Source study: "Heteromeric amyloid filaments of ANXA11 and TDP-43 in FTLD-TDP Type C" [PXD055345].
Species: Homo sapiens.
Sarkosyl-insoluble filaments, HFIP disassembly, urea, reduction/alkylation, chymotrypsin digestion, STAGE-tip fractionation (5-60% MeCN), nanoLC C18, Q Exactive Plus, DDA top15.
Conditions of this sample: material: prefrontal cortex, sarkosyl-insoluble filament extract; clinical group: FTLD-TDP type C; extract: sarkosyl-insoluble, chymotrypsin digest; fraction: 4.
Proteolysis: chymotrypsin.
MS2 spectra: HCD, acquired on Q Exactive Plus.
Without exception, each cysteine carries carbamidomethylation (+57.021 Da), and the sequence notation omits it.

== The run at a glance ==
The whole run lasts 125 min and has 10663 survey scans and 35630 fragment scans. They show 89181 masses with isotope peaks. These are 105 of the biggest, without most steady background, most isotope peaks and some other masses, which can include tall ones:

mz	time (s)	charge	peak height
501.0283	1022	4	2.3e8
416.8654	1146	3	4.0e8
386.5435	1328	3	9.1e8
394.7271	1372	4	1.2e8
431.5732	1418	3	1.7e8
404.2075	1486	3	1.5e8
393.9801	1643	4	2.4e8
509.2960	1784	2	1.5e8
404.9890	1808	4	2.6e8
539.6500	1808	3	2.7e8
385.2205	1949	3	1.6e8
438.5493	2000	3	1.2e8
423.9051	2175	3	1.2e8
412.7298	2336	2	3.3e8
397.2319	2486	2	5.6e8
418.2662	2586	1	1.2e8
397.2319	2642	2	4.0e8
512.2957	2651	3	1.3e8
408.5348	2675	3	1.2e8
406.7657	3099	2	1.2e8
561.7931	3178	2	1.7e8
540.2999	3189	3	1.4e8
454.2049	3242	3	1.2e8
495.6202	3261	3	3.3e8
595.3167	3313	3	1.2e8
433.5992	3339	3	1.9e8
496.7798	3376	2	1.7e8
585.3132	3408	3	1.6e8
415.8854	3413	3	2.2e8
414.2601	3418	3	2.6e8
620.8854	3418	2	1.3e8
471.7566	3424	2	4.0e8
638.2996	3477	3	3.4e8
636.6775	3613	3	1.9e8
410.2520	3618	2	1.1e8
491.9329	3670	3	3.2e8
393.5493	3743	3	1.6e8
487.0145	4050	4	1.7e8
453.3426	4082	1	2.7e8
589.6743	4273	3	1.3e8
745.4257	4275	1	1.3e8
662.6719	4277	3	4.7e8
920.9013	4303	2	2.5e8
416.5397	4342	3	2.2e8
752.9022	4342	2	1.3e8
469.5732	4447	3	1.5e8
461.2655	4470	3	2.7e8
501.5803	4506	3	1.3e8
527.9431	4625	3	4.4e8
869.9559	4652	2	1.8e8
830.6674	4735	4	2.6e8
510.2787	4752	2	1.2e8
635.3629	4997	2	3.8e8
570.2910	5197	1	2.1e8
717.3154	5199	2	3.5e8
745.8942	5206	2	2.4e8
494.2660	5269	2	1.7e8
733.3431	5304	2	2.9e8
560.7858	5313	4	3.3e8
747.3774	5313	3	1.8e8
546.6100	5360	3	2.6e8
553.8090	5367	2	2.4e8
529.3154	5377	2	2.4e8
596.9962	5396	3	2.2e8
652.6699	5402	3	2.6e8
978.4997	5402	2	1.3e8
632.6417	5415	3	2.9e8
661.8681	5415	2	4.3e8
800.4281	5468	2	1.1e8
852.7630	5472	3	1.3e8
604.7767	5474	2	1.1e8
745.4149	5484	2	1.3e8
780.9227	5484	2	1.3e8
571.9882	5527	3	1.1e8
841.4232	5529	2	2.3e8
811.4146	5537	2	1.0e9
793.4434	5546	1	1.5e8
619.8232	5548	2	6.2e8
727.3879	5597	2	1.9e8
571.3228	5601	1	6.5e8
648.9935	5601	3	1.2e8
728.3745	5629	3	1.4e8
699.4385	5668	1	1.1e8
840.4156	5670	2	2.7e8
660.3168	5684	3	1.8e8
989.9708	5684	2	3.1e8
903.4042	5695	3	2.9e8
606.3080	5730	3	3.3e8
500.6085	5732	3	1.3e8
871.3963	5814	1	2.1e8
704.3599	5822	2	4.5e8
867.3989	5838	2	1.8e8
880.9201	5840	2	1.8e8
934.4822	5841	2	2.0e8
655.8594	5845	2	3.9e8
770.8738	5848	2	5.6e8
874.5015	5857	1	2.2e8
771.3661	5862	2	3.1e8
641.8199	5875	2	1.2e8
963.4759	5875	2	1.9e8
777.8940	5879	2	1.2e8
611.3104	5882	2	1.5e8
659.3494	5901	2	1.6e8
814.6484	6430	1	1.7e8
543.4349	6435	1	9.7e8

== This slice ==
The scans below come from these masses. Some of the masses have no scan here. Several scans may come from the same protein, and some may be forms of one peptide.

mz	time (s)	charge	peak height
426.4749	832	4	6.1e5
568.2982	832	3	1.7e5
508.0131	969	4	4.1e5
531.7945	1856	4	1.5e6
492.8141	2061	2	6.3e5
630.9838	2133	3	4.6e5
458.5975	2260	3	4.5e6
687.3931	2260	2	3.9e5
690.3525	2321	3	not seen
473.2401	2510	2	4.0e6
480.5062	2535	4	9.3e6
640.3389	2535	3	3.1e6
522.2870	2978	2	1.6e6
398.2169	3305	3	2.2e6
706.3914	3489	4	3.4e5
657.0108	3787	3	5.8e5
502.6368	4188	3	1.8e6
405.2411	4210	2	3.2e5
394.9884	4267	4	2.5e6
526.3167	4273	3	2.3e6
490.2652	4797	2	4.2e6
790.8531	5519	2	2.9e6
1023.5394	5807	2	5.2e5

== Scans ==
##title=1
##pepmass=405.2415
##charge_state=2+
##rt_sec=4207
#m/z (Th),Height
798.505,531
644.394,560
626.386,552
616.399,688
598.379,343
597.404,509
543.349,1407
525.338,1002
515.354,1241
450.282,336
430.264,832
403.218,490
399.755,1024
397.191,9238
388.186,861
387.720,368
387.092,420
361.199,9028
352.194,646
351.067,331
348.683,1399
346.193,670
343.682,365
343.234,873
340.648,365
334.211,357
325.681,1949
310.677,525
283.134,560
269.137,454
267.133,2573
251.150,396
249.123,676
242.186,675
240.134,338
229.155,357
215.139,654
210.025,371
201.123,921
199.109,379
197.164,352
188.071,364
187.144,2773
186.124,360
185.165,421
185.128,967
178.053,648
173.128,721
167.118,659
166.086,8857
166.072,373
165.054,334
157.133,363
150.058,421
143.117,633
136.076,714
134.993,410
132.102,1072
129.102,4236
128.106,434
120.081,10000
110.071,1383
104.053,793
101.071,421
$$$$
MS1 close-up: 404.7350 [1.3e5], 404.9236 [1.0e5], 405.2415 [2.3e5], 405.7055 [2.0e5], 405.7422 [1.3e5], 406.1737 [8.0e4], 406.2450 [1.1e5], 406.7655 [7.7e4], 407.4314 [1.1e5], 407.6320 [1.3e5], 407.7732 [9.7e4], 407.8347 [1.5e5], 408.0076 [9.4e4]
Identified fragments: y1 at 166.086, y2 at 267.133, b2 at 242.186, b3 at 343.234, b4 at 430.264, b5 at 543.349, b6 at 644.394, y2-H2O at 249.123, b5-H2O at 525.338, b6-H2O at 626.386, a5 at 515.354, a6 at 616.399, int TSIT at 403.218, imm F at 120.081
Suggested sequence: KLTSITF
Posterior probability: 0.99
Close rivals: none
Protein: RAB11-binding protein RELCH (RELCH, Q9P260)

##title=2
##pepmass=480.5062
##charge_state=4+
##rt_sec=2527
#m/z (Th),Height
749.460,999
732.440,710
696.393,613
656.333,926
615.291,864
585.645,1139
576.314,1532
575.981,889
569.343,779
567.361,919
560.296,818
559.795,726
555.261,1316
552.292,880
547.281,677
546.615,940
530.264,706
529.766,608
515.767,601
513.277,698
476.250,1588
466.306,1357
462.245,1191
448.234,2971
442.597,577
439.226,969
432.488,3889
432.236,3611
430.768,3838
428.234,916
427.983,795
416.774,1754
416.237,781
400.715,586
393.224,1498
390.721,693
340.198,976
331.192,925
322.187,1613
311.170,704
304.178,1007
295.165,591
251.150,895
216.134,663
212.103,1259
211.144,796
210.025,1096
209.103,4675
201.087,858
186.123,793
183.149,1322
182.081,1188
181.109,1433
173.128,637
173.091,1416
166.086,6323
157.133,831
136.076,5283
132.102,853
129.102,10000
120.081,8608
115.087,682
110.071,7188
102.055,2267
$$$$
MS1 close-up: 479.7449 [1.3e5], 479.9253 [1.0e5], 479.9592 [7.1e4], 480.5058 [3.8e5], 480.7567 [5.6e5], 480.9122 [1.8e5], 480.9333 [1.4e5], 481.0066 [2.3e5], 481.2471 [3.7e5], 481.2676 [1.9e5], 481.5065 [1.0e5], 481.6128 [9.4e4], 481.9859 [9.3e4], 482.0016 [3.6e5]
Identified fragments: y1 at 166.086, y4 at 476.250, y6 at 732.440, y11^2 at 656.333, b2 at 209.103, b3 at 322.187, b4 at 393.224, b7^2 at 340.198, b8^2 at 390.721, b9^2 at 448.234, b10^2 at 529.766, b12^3 at 439.226, b15^3 at 552.292, b3-H2O at 304.178, b5-H2O at 462.245, b7-H2O^2 at 331.192, a2 at 181.109, int AT at 173.091, int PN at 212.103, int SK at 216.134, int PNV at 311.170, imm E at 102.055, imm H at 110.071, imm F at 120.081, imm Y at 136.076, b10^2 isotope at 530.264
Suggested sequence: HALASKATDYEKKPNVF
Posterior probability: 0.99
Close rivals: none
Protein: PH and SEC7 domain-containing protein 3 (PSD3, Q9NYI0)

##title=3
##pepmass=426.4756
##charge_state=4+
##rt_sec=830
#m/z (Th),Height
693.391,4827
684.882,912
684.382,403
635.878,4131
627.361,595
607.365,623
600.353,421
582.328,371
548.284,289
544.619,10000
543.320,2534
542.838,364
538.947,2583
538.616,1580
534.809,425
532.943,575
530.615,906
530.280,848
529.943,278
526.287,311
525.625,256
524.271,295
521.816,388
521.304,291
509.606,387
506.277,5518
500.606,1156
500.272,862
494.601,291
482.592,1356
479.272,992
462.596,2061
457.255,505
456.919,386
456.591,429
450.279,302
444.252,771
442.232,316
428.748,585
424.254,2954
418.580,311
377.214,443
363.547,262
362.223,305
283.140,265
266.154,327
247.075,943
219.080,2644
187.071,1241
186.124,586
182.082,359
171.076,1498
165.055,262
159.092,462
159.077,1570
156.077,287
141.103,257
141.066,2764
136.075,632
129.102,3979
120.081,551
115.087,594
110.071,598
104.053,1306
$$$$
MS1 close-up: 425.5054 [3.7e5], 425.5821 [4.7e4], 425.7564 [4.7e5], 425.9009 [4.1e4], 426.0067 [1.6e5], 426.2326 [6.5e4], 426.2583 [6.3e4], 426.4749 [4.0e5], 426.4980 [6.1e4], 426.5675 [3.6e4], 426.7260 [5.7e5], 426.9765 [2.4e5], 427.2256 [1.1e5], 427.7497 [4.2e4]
Identified fragments: y7^2 at 428.748, y8^2 at 479.272, y9^2 at 543.320, y10^2 at 607.365, y11^2 at 635.878, y11^3 at 424.254, y12^2 at 693.391, y12^3 at 462.596, y13^3 at 506.277, y14^3 at 544.619, b2 at 187.071, b8^3 at 283.140, b14^3 at 500.272, y9-NH3^2 at 534.809, y11-NH3^2 at 627.361, y12-H2O^2 at 684.382, y12-NH3^2 at 684.882, a2 at 159.077, int GK at 186.124, int DM-CO at 219.080, int DM at 247.075, imm M at 104.053, imm W at 159.092, b14^3 isotope at 500.606
Suggested sequence: ADMDGKKTPRGKRGW
Posterior probability: 0.99
Close rivals: none
Protein: PH and SEC7 domain-containing protein 3 (PSD3, Q9NYI0)

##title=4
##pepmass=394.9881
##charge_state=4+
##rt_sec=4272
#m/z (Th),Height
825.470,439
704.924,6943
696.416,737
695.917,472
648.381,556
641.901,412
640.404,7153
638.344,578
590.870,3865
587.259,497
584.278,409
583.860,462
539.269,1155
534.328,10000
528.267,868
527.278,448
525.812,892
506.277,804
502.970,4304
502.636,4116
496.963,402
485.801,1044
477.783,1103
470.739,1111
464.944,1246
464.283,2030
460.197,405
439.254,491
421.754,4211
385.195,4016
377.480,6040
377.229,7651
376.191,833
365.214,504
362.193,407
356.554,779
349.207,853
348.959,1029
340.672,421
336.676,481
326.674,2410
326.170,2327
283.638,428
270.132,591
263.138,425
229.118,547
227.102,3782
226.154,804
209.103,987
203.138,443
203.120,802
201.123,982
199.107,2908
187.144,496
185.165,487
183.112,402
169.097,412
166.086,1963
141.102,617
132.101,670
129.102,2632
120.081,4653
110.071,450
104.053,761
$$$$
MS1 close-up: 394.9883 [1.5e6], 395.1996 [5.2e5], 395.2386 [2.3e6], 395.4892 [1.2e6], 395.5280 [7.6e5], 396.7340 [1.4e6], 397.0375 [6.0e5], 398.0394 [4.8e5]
Identified fragments: y1 at 132.101, y7^2 at 421.754, y8^2 at 485.801, y9^2 at 534.328, y9^3 at 356.554, y10^2 at 590.870, y11^2 at 640.404, y12^2 at 704.924, y13^3 at 502.636, y13^4 at 377.229, b2 at 169.097, y7-NH3 at 825.470, y9-NH3^2 at 525.812, y12-H2O^2 at 695.917, y12-NH3^2 at 696.416, a2 at 141.102, int PEV at 326.170, int PEVL at 439.254, imm M at 104.053, y13^4 isotope at 377.480, y13^3 isotope at 502.970
Suggested sequence: APEVLPKPRMRGLL
Posterior probability: 0.99
Close rivals: none
Protein: Cytochrome c oxidase subunit 6C (COX6C, P09669)

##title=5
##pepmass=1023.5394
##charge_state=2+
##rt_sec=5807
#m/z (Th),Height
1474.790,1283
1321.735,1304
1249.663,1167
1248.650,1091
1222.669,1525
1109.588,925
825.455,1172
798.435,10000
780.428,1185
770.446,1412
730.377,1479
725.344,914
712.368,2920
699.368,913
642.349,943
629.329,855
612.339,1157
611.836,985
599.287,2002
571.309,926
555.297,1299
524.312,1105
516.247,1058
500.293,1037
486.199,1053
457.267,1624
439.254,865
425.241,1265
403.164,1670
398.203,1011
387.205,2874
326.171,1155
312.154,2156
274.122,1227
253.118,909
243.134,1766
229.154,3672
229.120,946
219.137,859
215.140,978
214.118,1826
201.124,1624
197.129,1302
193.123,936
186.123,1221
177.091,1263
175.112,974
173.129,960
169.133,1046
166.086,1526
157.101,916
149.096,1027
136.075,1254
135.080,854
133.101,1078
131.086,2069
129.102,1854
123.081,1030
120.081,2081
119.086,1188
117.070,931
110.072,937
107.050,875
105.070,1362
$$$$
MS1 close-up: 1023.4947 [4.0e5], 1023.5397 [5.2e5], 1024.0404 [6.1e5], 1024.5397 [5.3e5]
Identified fragments: y1 at 166.086, y2 at 253.118, y8 at 725.344, y13 at 1248.650, b5 at 571.309, b6 at 642.349, b7 at 699.368, b8 at 798.435, b11 at 1109.588, b11^2 at 555.297, b12 at 1222.669, b12^2 at 611.836, b13 at 1321.735, b4-NH3 at 425.241, b8-H2O at 780.428, a8 at 770.446, int VGG at 214.118, int PVD at 312.154, int PVDLV at 524.312, imm F at 120.081, b12^2 isotope at 612.339, y13 isotope at 1249.663
Suggested sequence: KALEEAGVPVDLVGGTSIGSF
Posterior probability: 0.90
Close rivals: none
Protein: Patatin-like phospholipase domain-containing protein 6 (PNPLA6, Q8IY17)

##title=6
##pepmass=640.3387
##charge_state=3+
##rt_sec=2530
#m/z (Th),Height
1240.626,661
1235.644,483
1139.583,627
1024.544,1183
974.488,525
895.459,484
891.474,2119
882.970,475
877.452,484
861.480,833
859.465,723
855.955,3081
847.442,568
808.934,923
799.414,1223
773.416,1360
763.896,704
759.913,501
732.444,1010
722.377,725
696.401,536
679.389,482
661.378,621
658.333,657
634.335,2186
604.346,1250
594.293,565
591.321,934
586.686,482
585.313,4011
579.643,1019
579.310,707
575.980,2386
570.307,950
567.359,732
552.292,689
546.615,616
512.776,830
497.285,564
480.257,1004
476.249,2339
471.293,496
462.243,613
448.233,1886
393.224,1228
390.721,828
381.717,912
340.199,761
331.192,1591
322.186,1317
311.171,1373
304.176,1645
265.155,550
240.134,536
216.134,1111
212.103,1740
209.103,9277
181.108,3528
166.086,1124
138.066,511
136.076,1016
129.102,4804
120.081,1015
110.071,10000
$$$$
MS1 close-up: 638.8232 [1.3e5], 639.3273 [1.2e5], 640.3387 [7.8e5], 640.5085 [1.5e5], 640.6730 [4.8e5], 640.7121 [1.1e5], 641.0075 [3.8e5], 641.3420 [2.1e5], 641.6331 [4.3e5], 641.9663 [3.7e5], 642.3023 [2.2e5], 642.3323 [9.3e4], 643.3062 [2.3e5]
Same neutral mass as scan 2, at another charge and at about the same time. Recurring here: scan 2's b3, b4, b7^2, b8^2, b9^2, y1, y4 and y6.
Identified fragments: y1 at 166.086, y2 at 265.155, y4 at 476.249, y5 at 604.346, y6 at 732.444, y7 at 861.480, y8 at 1024.544, y8^2 at 512.776, y9 at 1139.583, y10 at 1240.626, y13^2 at 763.896, y14^2 at 799.414, y15^2 at 855.955, y16^2 at 891.474, b2 at 209.103, b3 at 322.186, b4 at 393.224, b5 at 480.257, b7 at 679.389, b7^2 at 340.199, b8^2 at 390.721, b9 at 895.459, b9^2 at 448.233, b11^2 at 594.293, b12^2 at 658.333, b13^2 at 722.377, y15-NH3^2 at 847.442, y16-NH3^2 at 882.970, b3-H2O at 304.176, b5-H2O at 462.243, b6-NH3 at 591.321, b7-H2O at 661.378, b7-H2O^2 at 331.192, b8-H2O^2 at 381.717, a2 at 181.108, precursor-H2O^3 at 634.335, int PN at 212.103, int SK at 216.134, int PNV at 311.171, imm H at 110.071, imm F at 120.081, imm Y at 136.076
Suggested sequence: HALASKATDYEKKPNVF
Posterior probability: 0.99
Close rivals: none
Protein: PH and SEC7 domain-containing protein 3 (PSD3, Q9NYI0)

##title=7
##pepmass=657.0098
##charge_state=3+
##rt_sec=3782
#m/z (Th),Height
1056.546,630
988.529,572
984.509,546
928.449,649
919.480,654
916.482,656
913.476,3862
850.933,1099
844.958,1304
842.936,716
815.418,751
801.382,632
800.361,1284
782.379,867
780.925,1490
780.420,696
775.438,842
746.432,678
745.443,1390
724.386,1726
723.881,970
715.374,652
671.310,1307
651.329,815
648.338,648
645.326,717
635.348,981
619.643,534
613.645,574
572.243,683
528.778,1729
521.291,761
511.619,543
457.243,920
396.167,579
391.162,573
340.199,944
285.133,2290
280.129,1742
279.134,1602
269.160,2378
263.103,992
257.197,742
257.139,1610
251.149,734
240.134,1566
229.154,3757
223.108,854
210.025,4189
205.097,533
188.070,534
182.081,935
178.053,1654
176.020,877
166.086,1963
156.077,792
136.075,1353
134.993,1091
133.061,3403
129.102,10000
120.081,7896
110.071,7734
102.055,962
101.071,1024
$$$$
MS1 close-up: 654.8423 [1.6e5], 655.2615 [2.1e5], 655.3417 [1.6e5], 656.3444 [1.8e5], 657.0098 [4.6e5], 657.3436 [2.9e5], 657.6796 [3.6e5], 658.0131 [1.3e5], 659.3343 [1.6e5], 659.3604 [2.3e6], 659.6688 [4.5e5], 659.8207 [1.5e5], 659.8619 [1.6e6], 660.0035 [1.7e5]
Identified fragments: y2 at 269.160, y3 at 340.199, y6 at 715.374, y8 at 913.476, y8^2 at 457.243, y9^2 at 521.291, y15^2 at 842.936, y16^2 at 916.482, b2 at 285.133, b5 at 572.243, b6 at 671.310, b7 at 800.361, b8 at 928.449, b9 at 1056.546, b9^2 at 528.778, b14^2 at 815.418, b15^2 at 850.933, b16^2 at 919.480, y2-H2O at 251.149, b3-H2O at 396.167, a2 at 257.139, precursor-NH3^3 at 651.329, int KK at 257.197, int PTFEVA at 645.326, imm E at 102.055, imm H at 110.071, imm F at 120.081
Suggested sequence: HFESAVEKKPTFEVAHL
Posterior probability: 0.99
Close rivals: none
Protein: Antiviral innate immune response effector IFIT1 (IFIT1, P09914)

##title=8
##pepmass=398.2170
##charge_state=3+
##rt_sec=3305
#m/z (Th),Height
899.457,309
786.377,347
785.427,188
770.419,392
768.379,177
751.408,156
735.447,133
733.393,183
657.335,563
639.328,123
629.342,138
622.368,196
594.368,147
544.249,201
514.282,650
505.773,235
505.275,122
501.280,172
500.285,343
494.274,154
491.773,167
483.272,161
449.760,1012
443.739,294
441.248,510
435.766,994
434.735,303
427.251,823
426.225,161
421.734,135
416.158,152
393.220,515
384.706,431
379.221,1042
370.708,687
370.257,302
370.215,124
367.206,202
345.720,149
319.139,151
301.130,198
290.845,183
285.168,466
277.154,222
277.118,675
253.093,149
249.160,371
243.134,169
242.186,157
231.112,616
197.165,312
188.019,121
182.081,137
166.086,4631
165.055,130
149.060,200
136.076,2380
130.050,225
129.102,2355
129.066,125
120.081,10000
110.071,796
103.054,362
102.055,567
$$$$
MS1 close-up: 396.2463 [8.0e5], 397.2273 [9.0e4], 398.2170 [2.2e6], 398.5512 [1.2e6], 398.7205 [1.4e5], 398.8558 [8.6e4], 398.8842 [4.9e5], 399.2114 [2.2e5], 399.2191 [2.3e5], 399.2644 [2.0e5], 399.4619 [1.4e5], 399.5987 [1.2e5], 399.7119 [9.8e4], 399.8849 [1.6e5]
Identified fragments: y1 at 166.086, b2 at 242.186, b5 at 622.368, b6 at 785.427, b6^2 at 393.220, b7^2 at 449.760, b8^2 at 514.282, y2-H2O at 277.118, b6-NH3^2 at 384.706, b7-NH3^2 at 441.248, b8-H2O^2 at 505.275, b8-NH3^2 at 505.773, a5 at 594.368, int LE at 243.134, int YL-CO at 249.160, int DH at 253.093, int YL at 277.154, int HY at 301.130, int DHY at 416.158, int LKDH at 494.274, int KDHY at 544.249, imm E at 102.055, imm H at 110.071, imm F at 120.081, imm Y at 136.076
Suggested sequence: KLKDHYLEF
Posterior probability: 0.99
Close rivals: none
Protein: PH and SEC7 domain-containing protein 3 (PSD3, Q9NYI0)

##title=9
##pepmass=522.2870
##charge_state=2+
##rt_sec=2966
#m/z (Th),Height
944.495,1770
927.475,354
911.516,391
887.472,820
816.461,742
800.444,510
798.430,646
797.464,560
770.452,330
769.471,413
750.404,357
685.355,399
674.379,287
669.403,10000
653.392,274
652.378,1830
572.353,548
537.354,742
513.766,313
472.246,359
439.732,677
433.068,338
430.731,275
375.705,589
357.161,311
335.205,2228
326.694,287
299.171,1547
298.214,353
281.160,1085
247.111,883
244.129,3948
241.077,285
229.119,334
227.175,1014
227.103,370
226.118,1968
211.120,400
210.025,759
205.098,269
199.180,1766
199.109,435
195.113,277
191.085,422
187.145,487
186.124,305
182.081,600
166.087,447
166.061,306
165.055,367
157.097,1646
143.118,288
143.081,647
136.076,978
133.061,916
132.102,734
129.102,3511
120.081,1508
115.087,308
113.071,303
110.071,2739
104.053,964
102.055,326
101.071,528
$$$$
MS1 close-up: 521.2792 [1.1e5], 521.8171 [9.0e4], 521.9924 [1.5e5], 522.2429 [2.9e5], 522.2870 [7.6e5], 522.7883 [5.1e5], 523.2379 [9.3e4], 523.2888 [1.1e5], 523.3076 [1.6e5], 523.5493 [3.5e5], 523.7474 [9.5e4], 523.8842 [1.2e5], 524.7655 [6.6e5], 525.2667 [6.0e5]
Identified fragments: y1 at 133.061, y5 at 572.353, y6 at 669.403, y6^2 at 335.205, y7 at 800.444, y8 at 887.472, y9 at 944.495, b2 at 157.097, b3 at 244.129, b8 at 798.430, b9 at 911.516, y2-NH3 at 229.119, y6-NH3 at 652.378, y6-NH3^2 at 326.694, y9-NH3 at 927.475, b3-H2O at 226.118, b4-H2O at 357.161, a2 at 129.102, int II-CO at 199.180, int II at 227.175, int PGRII at 537.354, imm M at 104.053
Suggested sequence: VGSMPGRIIN
Posterior probability: 0.99
Close rivals: none
Protein: Lon protease homolog 2, peroxisomal (LONP2, Q86WA8)

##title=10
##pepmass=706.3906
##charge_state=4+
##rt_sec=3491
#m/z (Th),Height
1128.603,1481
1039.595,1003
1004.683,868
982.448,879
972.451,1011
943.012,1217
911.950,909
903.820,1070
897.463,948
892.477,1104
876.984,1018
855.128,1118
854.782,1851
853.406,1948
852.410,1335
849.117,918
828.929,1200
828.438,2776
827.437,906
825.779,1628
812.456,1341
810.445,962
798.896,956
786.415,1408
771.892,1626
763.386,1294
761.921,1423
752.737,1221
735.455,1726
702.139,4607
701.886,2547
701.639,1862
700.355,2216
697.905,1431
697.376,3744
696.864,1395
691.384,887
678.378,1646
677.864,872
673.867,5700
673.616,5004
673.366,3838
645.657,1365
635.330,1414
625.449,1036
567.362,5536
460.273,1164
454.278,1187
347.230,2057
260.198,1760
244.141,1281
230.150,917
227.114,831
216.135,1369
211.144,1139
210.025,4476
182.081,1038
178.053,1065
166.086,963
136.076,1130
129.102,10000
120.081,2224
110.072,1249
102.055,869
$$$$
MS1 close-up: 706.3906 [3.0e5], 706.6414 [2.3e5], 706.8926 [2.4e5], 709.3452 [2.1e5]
Identified fragments: y2 at 260.198, y3 at 347.230, y6 at 700.355, y13^2 at 771.892, y14^2 at 828.438, y15^2 at 892.477, y16^2 at 943.012, b2 at 244.141, b4 at 454.278, b5 at 567.362, b7 at 735.455, b15^2 at 812.456, b16^2 at 876.984, b22^3 at 825.779, b23^3 at 854.782, y7-H2O at 810.445, y13-NH3^2 at 763.386, b2-NH3 at 227.114, b9-H2O^2 at 460.273, precursor-H2O^4 at 701.639, precursor-NH3^4 at 701.886, imm E at 102.055, imm H at 110.072, precursor-NH3^4 isotope at 702.139
Suggested sequence: SRPLLPATTTKLSQEEQLKSHESKL with an M+1 precursor
Posterior probability: 0.99
Close rivals: none
Protein: PH and SEC7 domain-containing protein 3 (PSD3, Q9NYI0)

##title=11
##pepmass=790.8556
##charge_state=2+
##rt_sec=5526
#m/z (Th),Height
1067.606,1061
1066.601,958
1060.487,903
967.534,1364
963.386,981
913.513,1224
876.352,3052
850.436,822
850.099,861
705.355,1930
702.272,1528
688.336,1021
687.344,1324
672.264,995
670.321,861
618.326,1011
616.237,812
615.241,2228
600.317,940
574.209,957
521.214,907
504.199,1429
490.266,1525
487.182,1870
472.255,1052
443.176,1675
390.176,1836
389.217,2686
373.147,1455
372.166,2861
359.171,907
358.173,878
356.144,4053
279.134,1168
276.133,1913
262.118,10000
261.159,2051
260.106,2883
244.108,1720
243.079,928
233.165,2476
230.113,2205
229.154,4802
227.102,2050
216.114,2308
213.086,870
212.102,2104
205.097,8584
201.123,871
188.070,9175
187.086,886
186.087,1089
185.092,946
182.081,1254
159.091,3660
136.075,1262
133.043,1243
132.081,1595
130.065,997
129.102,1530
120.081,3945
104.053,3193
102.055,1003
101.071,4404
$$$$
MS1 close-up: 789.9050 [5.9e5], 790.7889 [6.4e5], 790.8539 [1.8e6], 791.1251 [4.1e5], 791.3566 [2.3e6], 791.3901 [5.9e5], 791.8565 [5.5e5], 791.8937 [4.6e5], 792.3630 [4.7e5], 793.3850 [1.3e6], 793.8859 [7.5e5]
Identified fragments: y1 at 205.097, y2 at 262.118, y3 at 390.176, y4 at 521.214, y7 at 876.352, y8 at 963.386, b2 at 261.159, b3 at 389.217, b4 at 490.266, b5 at 618.326, b6 at 705.355, b9 at 1060.487, y1-H2O at 187.086, y2-H2O at 244.108, y3-H2O at 372.166, y3-NH3 at 373.147, b4-H2O at 472.255, b5-H2O at 600.317, b6-H2O at 687.344, a2 at 233.165, int SP at 185.092, int QG at 186.087, int QT-H2O at 212.102, int PE at 227.102, int QT at 230.113, int MQ at 260.106, int FQ at 276.133, int PEE at 356.144, int QTQ at 358.173, int SPEE at 443.176, int PEEM at 487.182, int PEEMQ at 615.241, int PEEMQG at 672.264, imm Q at 101.071, imm E at 102.055, imm M at 104.053, imm F at 120.081, imm W at 159.091
Suggested sequence: LFQTQSPEEMQGW
Posterior probability: 0.99
Close rivals: none
Protein: PH and SEC7 domain-containing protein 3 (PSD3, Q9NYI0)

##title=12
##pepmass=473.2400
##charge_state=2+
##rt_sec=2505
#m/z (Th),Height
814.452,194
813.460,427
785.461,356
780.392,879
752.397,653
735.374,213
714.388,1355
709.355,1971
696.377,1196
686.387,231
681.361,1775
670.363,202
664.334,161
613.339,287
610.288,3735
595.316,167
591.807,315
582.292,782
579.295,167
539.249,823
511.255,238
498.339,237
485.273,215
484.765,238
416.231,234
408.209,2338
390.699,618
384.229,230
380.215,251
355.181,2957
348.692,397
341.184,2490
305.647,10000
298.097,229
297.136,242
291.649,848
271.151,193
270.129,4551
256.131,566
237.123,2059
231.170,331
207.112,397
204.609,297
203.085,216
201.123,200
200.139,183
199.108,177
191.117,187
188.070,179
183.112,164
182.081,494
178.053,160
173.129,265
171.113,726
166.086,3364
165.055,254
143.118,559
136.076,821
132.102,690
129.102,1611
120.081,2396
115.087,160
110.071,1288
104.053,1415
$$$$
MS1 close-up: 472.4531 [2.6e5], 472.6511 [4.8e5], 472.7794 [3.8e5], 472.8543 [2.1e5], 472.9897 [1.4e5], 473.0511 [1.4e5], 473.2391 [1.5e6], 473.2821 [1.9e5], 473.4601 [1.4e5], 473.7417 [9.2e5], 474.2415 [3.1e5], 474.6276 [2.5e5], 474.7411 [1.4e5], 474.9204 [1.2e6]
Identified fragments: y1 at 166.086, y2 at 237.123, b2 at 271.151, b3 at 408.209, b4 at 539.249, b4^2 at 270.129, b5 at 610.288, b5^2 at 305.647, b6 at 709.355, b6^2 at 355.181, b7 at 780.392, b7^2 at 390.699, b5-NH3^2 at 297.136, a3 at 380.215, a4 at 511.255, a5 at 582.292, a6 at 681.361, a7 at 752.397, int AV-CO at 143.118, int AV at 171.113, int MA at 203.085, imm M at 104.053, imm H at 110.071, imm F at 120.081
Suggested sequence: RNHMAVAF
Posterior probability: 0.95
Close rivals: none
Protein: Cytochrome c oxidase subunit 6C (COX6C, P09669)

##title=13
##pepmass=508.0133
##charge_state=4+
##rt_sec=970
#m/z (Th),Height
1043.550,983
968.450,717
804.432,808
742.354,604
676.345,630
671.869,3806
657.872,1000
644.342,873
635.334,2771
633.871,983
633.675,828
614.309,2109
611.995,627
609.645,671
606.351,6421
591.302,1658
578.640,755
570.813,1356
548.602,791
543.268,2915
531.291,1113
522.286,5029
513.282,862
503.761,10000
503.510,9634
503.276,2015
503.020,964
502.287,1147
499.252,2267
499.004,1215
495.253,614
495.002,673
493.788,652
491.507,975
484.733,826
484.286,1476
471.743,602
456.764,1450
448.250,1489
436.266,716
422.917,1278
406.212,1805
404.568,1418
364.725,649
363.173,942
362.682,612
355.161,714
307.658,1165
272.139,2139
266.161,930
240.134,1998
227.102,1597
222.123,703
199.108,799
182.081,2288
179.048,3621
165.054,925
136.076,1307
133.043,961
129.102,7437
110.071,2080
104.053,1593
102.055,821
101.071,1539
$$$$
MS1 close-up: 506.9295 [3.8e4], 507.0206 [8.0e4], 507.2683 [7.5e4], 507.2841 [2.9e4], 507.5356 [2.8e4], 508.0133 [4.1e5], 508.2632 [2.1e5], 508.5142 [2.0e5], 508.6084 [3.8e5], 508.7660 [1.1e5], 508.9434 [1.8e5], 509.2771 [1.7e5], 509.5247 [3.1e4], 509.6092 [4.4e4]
Identified fragments: y1 at 179.048, y3 at 406.212, y4 at 543.268, y4^2 at 272.139, y5 at 614.309, y5^2 at 307.658, y6 at 742.354, y8 at 968.450, y8^2 at 484.733, y14^3 at 548.602, y15^3 at 591.302, b9^2 at 531.291, b11^2 at 644.342, y6-NH3^2 at 363.173, b2-H2O at 240.134, b8-H2O^2 at 456.764, b9-H2O at 1043.550, b9-H2O^2 at 522.286, b10-H2O^2 at 570.813, b11-H2O^2 at 635.334, a1 at 102.055, precursor-H2O^4 at 503.510, precursor-NH3^4 at 503.761, int PE-CO at 199.108, int PE at 227.102, int HK at 266.161, int PEQ at 355.161, int AHKV at 436.266, imm Q at 101.071, imm M at 104.053, imm H at 110.071, imm C(cam) at 133.043
Suggested sequence: EKKIRTSSMPEQAHKVC
Posterior probability: 0.99
Close rivals: none
Protein: Lon protease homolog 2, peroxisomal (LONP2, Q86WA8)

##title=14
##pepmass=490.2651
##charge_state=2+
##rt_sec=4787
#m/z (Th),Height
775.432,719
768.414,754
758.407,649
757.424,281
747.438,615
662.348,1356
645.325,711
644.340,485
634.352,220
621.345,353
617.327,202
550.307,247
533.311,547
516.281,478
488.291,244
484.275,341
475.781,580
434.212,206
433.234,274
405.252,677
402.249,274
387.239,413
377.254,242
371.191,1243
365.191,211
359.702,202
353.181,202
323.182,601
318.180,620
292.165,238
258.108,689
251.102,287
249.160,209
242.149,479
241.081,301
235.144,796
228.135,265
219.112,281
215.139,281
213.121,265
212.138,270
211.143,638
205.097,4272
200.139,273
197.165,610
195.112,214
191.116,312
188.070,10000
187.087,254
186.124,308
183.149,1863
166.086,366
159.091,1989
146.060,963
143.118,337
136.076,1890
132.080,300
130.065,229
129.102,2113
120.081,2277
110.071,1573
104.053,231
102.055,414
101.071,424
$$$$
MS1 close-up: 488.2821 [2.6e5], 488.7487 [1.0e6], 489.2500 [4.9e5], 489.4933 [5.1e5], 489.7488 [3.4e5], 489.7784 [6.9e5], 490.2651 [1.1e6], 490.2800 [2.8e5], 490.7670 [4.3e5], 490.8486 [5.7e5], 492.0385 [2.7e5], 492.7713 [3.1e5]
Identified fragments: y1 at 205.097, y2 at 318.180, b2 at 292.165, b3 at 405.252, b4 at 533.311, b5 at 662.348, b6 at 775.432, y1-H2O at 187.087, b3-H2O at 387.239, b4-NH3 at 516.281, b5-H2O at 644.340, b5-NH3 at 645.325, b6-H2O at 757.424, b6-NH3 at 758.407, a3 at 377.254, a5 at 634.352, a6 at 747.438, int IQE-H2O at 353.181, int IQE at 371.191, int IQEL at 484.275, imm Q at 101.071, imm E at 102.055, imm Y at 136.076, imm W at 159.091
Suggested sequence: KYIQELW
Posterior probability: 0.90
Close rivals: none
Protein: Large ribosomal subunit protein eL15 (RPL15, P61313)

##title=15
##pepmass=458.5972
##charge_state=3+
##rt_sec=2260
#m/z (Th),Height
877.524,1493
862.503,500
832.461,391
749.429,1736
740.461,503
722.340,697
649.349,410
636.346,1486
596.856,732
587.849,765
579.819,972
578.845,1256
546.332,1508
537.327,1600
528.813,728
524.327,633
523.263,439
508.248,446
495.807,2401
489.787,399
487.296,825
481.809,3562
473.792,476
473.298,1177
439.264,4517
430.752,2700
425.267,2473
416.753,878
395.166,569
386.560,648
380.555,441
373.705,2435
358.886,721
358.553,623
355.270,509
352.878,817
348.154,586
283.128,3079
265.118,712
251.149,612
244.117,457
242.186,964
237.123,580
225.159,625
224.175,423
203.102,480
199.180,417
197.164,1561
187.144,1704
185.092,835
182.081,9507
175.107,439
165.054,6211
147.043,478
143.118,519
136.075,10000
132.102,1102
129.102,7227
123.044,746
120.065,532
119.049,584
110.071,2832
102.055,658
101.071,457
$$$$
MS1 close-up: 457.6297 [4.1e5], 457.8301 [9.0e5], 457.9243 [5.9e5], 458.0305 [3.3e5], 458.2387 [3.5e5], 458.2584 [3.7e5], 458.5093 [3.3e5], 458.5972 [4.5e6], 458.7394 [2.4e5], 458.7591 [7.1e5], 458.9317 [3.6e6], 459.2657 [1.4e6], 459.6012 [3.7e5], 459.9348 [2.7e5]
Identified fragments: y1 at 182.081, y2 at 283.128, b2 at 242.186, b3 at 355.270, b7 at 740.461, b8 at 877.524, b8^2 at 439.264, b9^2 at 495.807, b10^2 at 546.332, b11^2 at 596.856, y2-H2O at 265.118, b2-H2O at 224.175, b2-NH3 at 225.159, b8-NH3^2 at 430.752, b9-NH3^2 at 487.296, b10-H2O^2 at 537.327, b11-H2O^2 at 587.849, int TT-CO at 175.107, int TT-H2O at 185.092, int TT at 203.102, int HI at 251.149, int GAEH at 395.166, imm E at 102.055, imm H at 110.071, imm Y at 136.075
Suggested sequence: KLLKGAEHITTY
Posterior probability: 0.99
Close rivals: none
Protein: Centromere protein V (CENPV, Q7Z7K6)

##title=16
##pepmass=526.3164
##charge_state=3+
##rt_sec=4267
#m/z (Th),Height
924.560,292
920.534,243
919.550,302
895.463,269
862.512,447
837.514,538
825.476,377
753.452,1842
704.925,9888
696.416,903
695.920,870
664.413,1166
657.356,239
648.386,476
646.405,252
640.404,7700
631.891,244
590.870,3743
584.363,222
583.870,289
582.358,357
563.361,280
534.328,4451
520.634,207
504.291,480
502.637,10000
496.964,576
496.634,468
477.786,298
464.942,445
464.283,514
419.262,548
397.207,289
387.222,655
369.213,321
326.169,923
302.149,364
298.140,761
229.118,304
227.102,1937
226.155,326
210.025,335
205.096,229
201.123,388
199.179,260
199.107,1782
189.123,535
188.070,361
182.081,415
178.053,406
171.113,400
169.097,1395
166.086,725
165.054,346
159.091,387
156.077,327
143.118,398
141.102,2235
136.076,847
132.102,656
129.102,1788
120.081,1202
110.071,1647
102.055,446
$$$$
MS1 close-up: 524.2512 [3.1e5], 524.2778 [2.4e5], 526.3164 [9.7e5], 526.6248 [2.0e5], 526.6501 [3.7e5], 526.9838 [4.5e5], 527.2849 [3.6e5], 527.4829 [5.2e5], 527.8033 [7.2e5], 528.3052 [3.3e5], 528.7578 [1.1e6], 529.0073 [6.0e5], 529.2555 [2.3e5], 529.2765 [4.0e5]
The same neutral mass as scan 4, at another charge and at about the same time. The peaks in common include scan 4's b2, y1, y9^2, y10^2, y11^2, y12^2 and y13^3.
Identified fragments: y1 at 132.102, y9^2 at 534.328, y10^2 at 590.870, y11^2 at 640.404, y12^2 at 704.925, y13^2 at 753.452, y13^3 at 502.637, b2 at 169.097, b3 at 298.140, b4 at 397.207, y7-NH3 at 825.476, y10-NH3^2 at 582.358, y11-NH3^2 at 631.891, y12-H2O^2 at 695.920, y12-NH3^2 at 696.416, a2 at 141.102, a4 at 369.213, int GL-CO at 143.118, int GL at 171.113, int PE-CO at 199.107, int EV-CO at 201.123, int PK at 226.155, int PE at 227.102, int EV at 229.118, int PEV at 326.169, imm E at 102.055
Suggested sequence: APEVLPKPRMRGLL
Posterior probability: 0.90
Close rivals: none
Protein: Cytochrome c oxidase subunit 6C (COX6C, P09669)

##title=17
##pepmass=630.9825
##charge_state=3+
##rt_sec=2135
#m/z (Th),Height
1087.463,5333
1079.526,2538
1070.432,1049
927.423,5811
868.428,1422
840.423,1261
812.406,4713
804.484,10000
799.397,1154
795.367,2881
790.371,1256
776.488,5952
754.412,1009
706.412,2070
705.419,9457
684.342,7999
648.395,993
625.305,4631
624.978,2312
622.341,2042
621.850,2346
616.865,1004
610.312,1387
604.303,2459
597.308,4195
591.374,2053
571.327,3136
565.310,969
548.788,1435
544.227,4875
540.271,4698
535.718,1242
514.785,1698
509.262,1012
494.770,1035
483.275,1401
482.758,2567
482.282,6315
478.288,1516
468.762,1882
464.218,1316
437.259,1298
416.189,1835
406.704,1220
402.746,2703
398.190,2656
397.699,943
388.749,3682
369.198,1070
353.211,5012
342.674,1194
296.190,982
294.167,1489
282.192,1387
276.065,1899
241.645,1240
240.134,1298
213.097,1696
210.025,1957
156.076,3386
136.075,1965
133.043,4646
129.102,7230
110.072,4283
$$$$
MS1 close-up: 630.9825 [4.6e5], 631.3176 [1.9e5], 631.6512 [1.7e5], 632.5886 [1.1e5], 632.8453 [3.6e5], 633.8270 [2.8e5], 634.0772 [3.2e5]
Identified fragments: y1 at 156.076, y2 at 213.097, y3 at 369.198, y4 at 482.282, y4^2 at 241.645, y5 at 597.308, y6 at 684.342, y6^2 at 342.674, y7 at 812.406, y7^2 at 406.704, y8 at 927.423, y8^2 at 464.218, y9 at 1087.463, y9^2 at 544.227, y15^2 at 799.397, b2 at 294.167, b4 at 478.288, b5 at 591.374, b5^2 at 296.190, b6 at 648.395, b7 at 705.419, b7^2 at 353.211, b8 at 804.484, b8^2 at 402.746, b9^2 at 482.758, b10^2 at 540.271, b11^2 at 604.303, b16^2 at 868.428, y7-NH3 at 795.367, y7-H2O^2 at 397.699, y7-NH3^2 at 398.190, y9-NH3 at 1070.432, y9-NH3^2 at 535.718, a8 at 776.488, precursor-H2O^3 at 624.978, precursor-NH3^3 at 625.305, int CD at 276.065, imm H at 110.072, imm C(cam) at 133.043
Suggested sequence: HRIALGGVCDQSDIRGH
Posterior probability: 0.99
Close rivals: none
Protein: Lon protease homolog 2, peroxisomal (LONP2, Q86WA8)

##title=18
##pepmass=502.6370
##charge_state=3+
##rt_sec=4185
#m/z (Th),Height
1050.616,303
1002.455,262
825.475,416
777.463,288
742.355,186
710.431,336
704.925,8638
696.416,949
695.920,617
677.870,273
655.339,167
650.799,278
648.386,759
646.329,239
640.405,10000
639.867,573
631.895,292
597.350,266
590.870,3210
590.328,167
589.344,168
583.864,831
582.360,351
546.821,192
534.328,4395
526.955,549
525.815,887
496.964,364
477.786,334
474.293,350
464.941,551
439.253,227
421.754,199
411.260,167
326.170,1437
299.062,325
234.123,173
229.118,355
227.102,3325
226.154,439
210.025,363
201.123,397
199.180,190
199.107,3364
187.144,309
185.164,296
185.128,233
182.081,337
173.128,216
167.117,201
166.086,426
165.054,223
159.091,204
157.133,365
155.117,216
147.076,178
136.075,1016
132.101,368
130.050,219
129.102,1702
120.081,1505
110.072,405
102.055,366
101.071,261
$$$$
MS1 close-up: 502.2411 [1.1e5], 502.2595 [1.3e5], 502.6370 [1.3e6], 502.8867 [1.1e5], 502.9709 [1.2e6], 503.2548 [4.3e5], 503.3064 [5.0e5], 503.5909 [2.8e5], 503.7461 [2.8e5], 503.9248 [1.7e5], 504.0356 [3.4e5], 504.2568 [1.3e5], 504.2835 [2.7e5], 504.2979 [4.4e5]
Compared with scan 4, the neutral mass is about 71.03 Da lighter. Shared peaks include that scan's y1, y7^2, y9^2, y10^2, y11^2 and y12^2.
Identified fragments: y1 at 132.101, y5 at 589.344, y7^2 at 421.754, y9^2 at 534.328, y10^2 at 590.870, y11^2 at 640.405, y12^2 at 704.925, b2 at 227.102, b3 at 326.170, b4 at 439.253, y7-NH3 at 825.475, y9-NH3 at 1050.616, y9-NH3^2 at 525.815, y10-NH3^2 at 582.360, y11-NH3^2 at 631.895, y12-H2O^2 at 695.920, y12-NH3^2 at 696.416, a2 at 199.107, a4 at 411.260, precursor-NH3^3 at 496.964, int EV-CO at 201.123, int PK at 226.154, int EV at 229.118, imm E at 102.055
Suggested sequence: PEVLPKPRMRGLL
Posterior probability: 0.99
Close rivals: none
Protein: Cytochrome c oxidase subunit 6C (COX6C, P09669)

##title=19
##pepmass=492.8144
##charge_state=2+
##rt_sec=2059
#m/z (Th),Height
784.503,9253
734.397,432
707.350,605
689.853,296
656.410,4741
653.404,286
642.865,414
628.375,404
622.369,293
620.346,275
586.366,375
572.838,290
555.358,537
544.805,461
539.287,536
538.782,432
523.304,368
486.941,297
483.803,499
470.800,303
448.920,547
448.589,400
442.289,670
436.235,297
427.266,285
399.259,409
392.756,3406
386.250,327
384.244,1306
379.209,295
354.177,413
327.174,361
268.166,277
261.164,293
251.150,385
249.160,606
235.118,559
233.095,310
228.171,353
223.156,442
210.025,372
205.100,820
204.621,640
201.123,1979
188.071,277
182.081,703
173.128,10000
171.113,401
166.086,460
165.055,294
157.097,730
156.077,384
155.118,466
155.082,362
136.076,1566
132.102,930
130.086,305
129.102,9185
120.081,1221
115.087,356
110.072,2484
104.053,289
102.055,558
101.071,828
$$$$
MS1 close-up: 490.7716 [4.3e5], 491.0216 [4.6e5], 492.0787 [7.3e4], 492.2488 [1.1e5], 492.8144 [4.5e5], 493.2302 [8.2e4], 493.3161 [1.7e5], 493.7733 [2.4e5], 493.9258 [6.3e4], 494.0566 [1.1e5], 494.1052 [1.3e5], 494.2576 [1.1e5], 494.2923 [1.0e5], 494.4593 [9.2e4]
Identified fragments: y1 at 132.102, y4 at 399.259, y5 at 555.358, y6 at 656.410, y7 at 784.503, y7^2 at 392.756, y8^2 at 442.289, b2 at 201.123, b5 at 586.366, b8^2 at 427.266, y7-NH3^2 at 384.244, a2 at 173.128, precursor-H2O^2 at 483.803, int PG at 155.082, int GL at 171.113, int VK at 228.171, int PGL at 268.166, int KTR at 386.250
Suggested sequence: TVKTRPGLL
Posterior probability: 0.99
Close rivals: none
Protein: Lon protease homolog 2, peroxisomal (LONP2, Q86WA8)

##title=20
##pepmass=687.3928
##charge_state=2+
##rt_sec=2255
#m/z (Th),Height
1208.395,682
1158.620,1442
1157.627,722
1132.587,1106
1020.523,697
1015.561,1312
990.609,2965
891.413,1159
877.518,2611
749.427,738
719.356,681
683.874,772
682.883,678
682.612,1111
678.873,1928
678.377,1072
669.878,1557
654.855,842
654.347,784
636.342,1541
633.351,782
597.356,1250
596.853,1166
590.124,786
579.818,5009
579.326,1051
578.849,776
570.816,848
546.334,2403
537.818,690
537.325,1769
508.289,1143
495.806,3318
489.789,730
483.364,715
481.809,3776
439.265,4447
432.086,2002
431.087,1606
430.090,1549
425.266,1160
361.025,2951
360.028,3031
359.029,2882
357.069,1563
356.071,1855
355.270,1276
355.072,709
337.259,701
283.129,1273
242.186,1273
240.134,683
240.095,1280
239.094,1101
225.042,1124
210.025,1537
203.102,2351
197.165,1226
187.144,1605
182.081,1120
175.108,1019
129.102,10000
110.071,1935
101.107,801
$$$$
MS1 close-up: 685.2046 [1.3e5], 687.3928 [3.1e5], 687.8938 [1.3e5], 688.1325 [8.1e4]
Same neutral mass as scan 15, at another charge and at about the same time. The peaks in common include that scan's b3, b8, b8^2, b9^2, b10^2, b11^2, y1 and y2.
Identified fragments: y1 at 182.081, y2 at 283.129, y8 at 891.413, y10 at 1132.587, b2 at 242.186, b3 at 355.270, b4 at 483.364, b8 at 877.518, b8^2 at 439.265, b9 at 990.609, b9^2 at 495.806, b10^2 at 546.334, b11^2 at 596.853, b3-H2O at 337.259, b10-H2O^2 at 537.325, b10-NH3^2 at 537.818, a1 at 101.107, precursor-H2O^2 at 678.377, precursor-NH3^2 at 678.873, imm H at 110.071, b11^2 isotope at 597.356
Suggested sequence: KLLKGAEHITTY
Posterior probability: 0.99
Close rivals: none
Protein: Centromere protein V (CENPV, Q7Z7K6)

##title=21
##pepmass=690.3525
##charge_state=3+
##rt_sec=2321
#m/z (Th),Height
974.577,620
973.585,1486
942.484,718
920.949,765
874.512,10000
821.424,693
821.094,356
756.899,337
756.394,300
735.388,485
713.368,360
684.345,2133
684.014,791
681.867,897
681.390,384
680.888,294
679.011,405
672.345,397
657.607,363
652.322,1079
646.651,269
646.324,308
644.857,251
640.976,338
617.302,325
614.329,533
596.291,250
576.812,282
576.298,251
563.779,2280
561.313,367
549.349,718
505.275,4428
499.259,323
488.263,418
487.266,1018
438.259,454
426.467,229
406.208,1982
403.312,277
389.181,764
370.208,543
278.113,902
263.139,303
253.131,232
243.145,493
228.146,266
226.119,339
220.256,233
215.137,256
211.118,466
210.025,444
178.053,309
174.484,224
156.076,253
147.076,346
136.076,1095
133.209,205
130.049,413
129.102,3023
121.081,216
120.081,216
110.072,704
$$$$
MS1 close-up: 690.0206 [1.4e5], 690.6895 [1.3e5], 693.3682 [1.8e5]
Identified fragments: y9^2 at 499.259, y10^2 at 563.779, y13^2 at 713.368, y17^2 at 920.949, b2 at 228.146, b9 at 942.484, b11^2 at 614.329, b14^2 at 756.394, b2-NH3 at 211.118, precursor-H2O^3 at 684.014, precursor-NH3^3 at 684.345, imm H at 110.072, b14^2 isotope at 756.899
Suggested sequence: ARSLQSVAEERAGRHCGAL with an M+1 precursor
Posterior probability: 0.80
Close rivals: another sequence or form (0.20)
Protein: Large ribosomal subunit protein eL15 (RPL15, P61313), if the peptide is right

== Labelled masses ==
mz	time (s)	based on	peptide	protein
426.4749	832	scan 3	ADMDGKKTPRGKRGW	PSD3
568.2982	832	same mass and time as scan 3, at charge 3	ADMDGKKTPRGKRGW	PSD3
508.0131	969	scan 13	EKKIRTSSMPEQAHKVC	LONP2
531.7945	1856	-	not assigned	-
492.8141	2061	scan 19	TVKTRPGLL	LONP2
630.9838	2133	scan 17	HRIALGGVCDQSDIRGH	LONP2
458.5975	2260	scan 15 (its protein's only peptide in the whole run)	KLLKGAEHITTY	CENPV (rests on one peptide)
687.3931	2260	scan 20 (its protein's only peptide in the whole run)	KLLKGAEHITTY	CENPV (rests on one peptide)
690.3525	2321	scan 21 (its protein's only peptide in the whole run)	ARSLQSVAEERAGRHCGAL with an M+1 precursor (uncertain)	RPL15, if the peptide is right (rests on one peptide)
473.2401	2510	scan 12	RNHMAVAF	COX6C
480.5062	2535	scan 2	HALASKATDYEKKPNVF	PSD3
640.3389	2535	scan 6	HALASKATDYEKKPNVF	PSD3
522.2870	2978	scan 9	VGSMPGRIIN	LONP2
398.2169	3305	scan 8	KLKDHYLEF	PSD3
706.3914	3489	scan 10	SRPLLPATTTKLSQEEQLKSHESKL with an M+1 precursor	PSD3
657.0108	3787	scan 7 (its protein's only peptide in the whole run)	HFESAVEKKPTFEVAHL	IFIT1 (rests on one peptide)
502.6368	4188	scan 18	PEVLPKPRMRGLL	COX6C
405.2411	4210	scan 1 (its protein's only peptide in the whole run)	KLTSITF	RELCH (rests on one peptide)
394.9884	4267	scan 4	APEVLPKPRMRGLL	COX6C
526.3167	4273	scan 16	APEVLPKPRMRGLL	COX6C
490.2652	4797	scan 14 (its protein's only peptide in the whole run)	KYIQELW	RPL15 (rests on one peptide)
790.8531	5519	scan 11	LFQTQSPEEMQGW	PSD3
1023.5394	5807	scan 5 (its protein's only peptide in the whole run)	KALEEAGVPVDLVGGTSIGSF	PNPLA6 (rests on one peptide)

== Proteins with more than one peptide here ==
- Scans 2, 3, 6, 8, 10 and 11: 5 peptides of PH and SEC7 domain-containing protein 3 (PSD3, Q9NYI0). These scans cover residues 798-812, 850-866, 877-889, 916-940 and 968-976 of its 1048 residues.
- Scans 4, 12, 16 and 18: 3 peptides of Cytochrome c oxidase subunit 6C (COX6C, P09669). These scans cover residues 2-15 and 20-27 of its 75 residues.
- Scans 9, 13, 17 and 19: 4 peptides of Lon protease homolog 2, peroxisomal (LONP2, Q86WA8). These scans cover residues 274-290, 397-413, 418-427 and 840-848 of its 852 residues.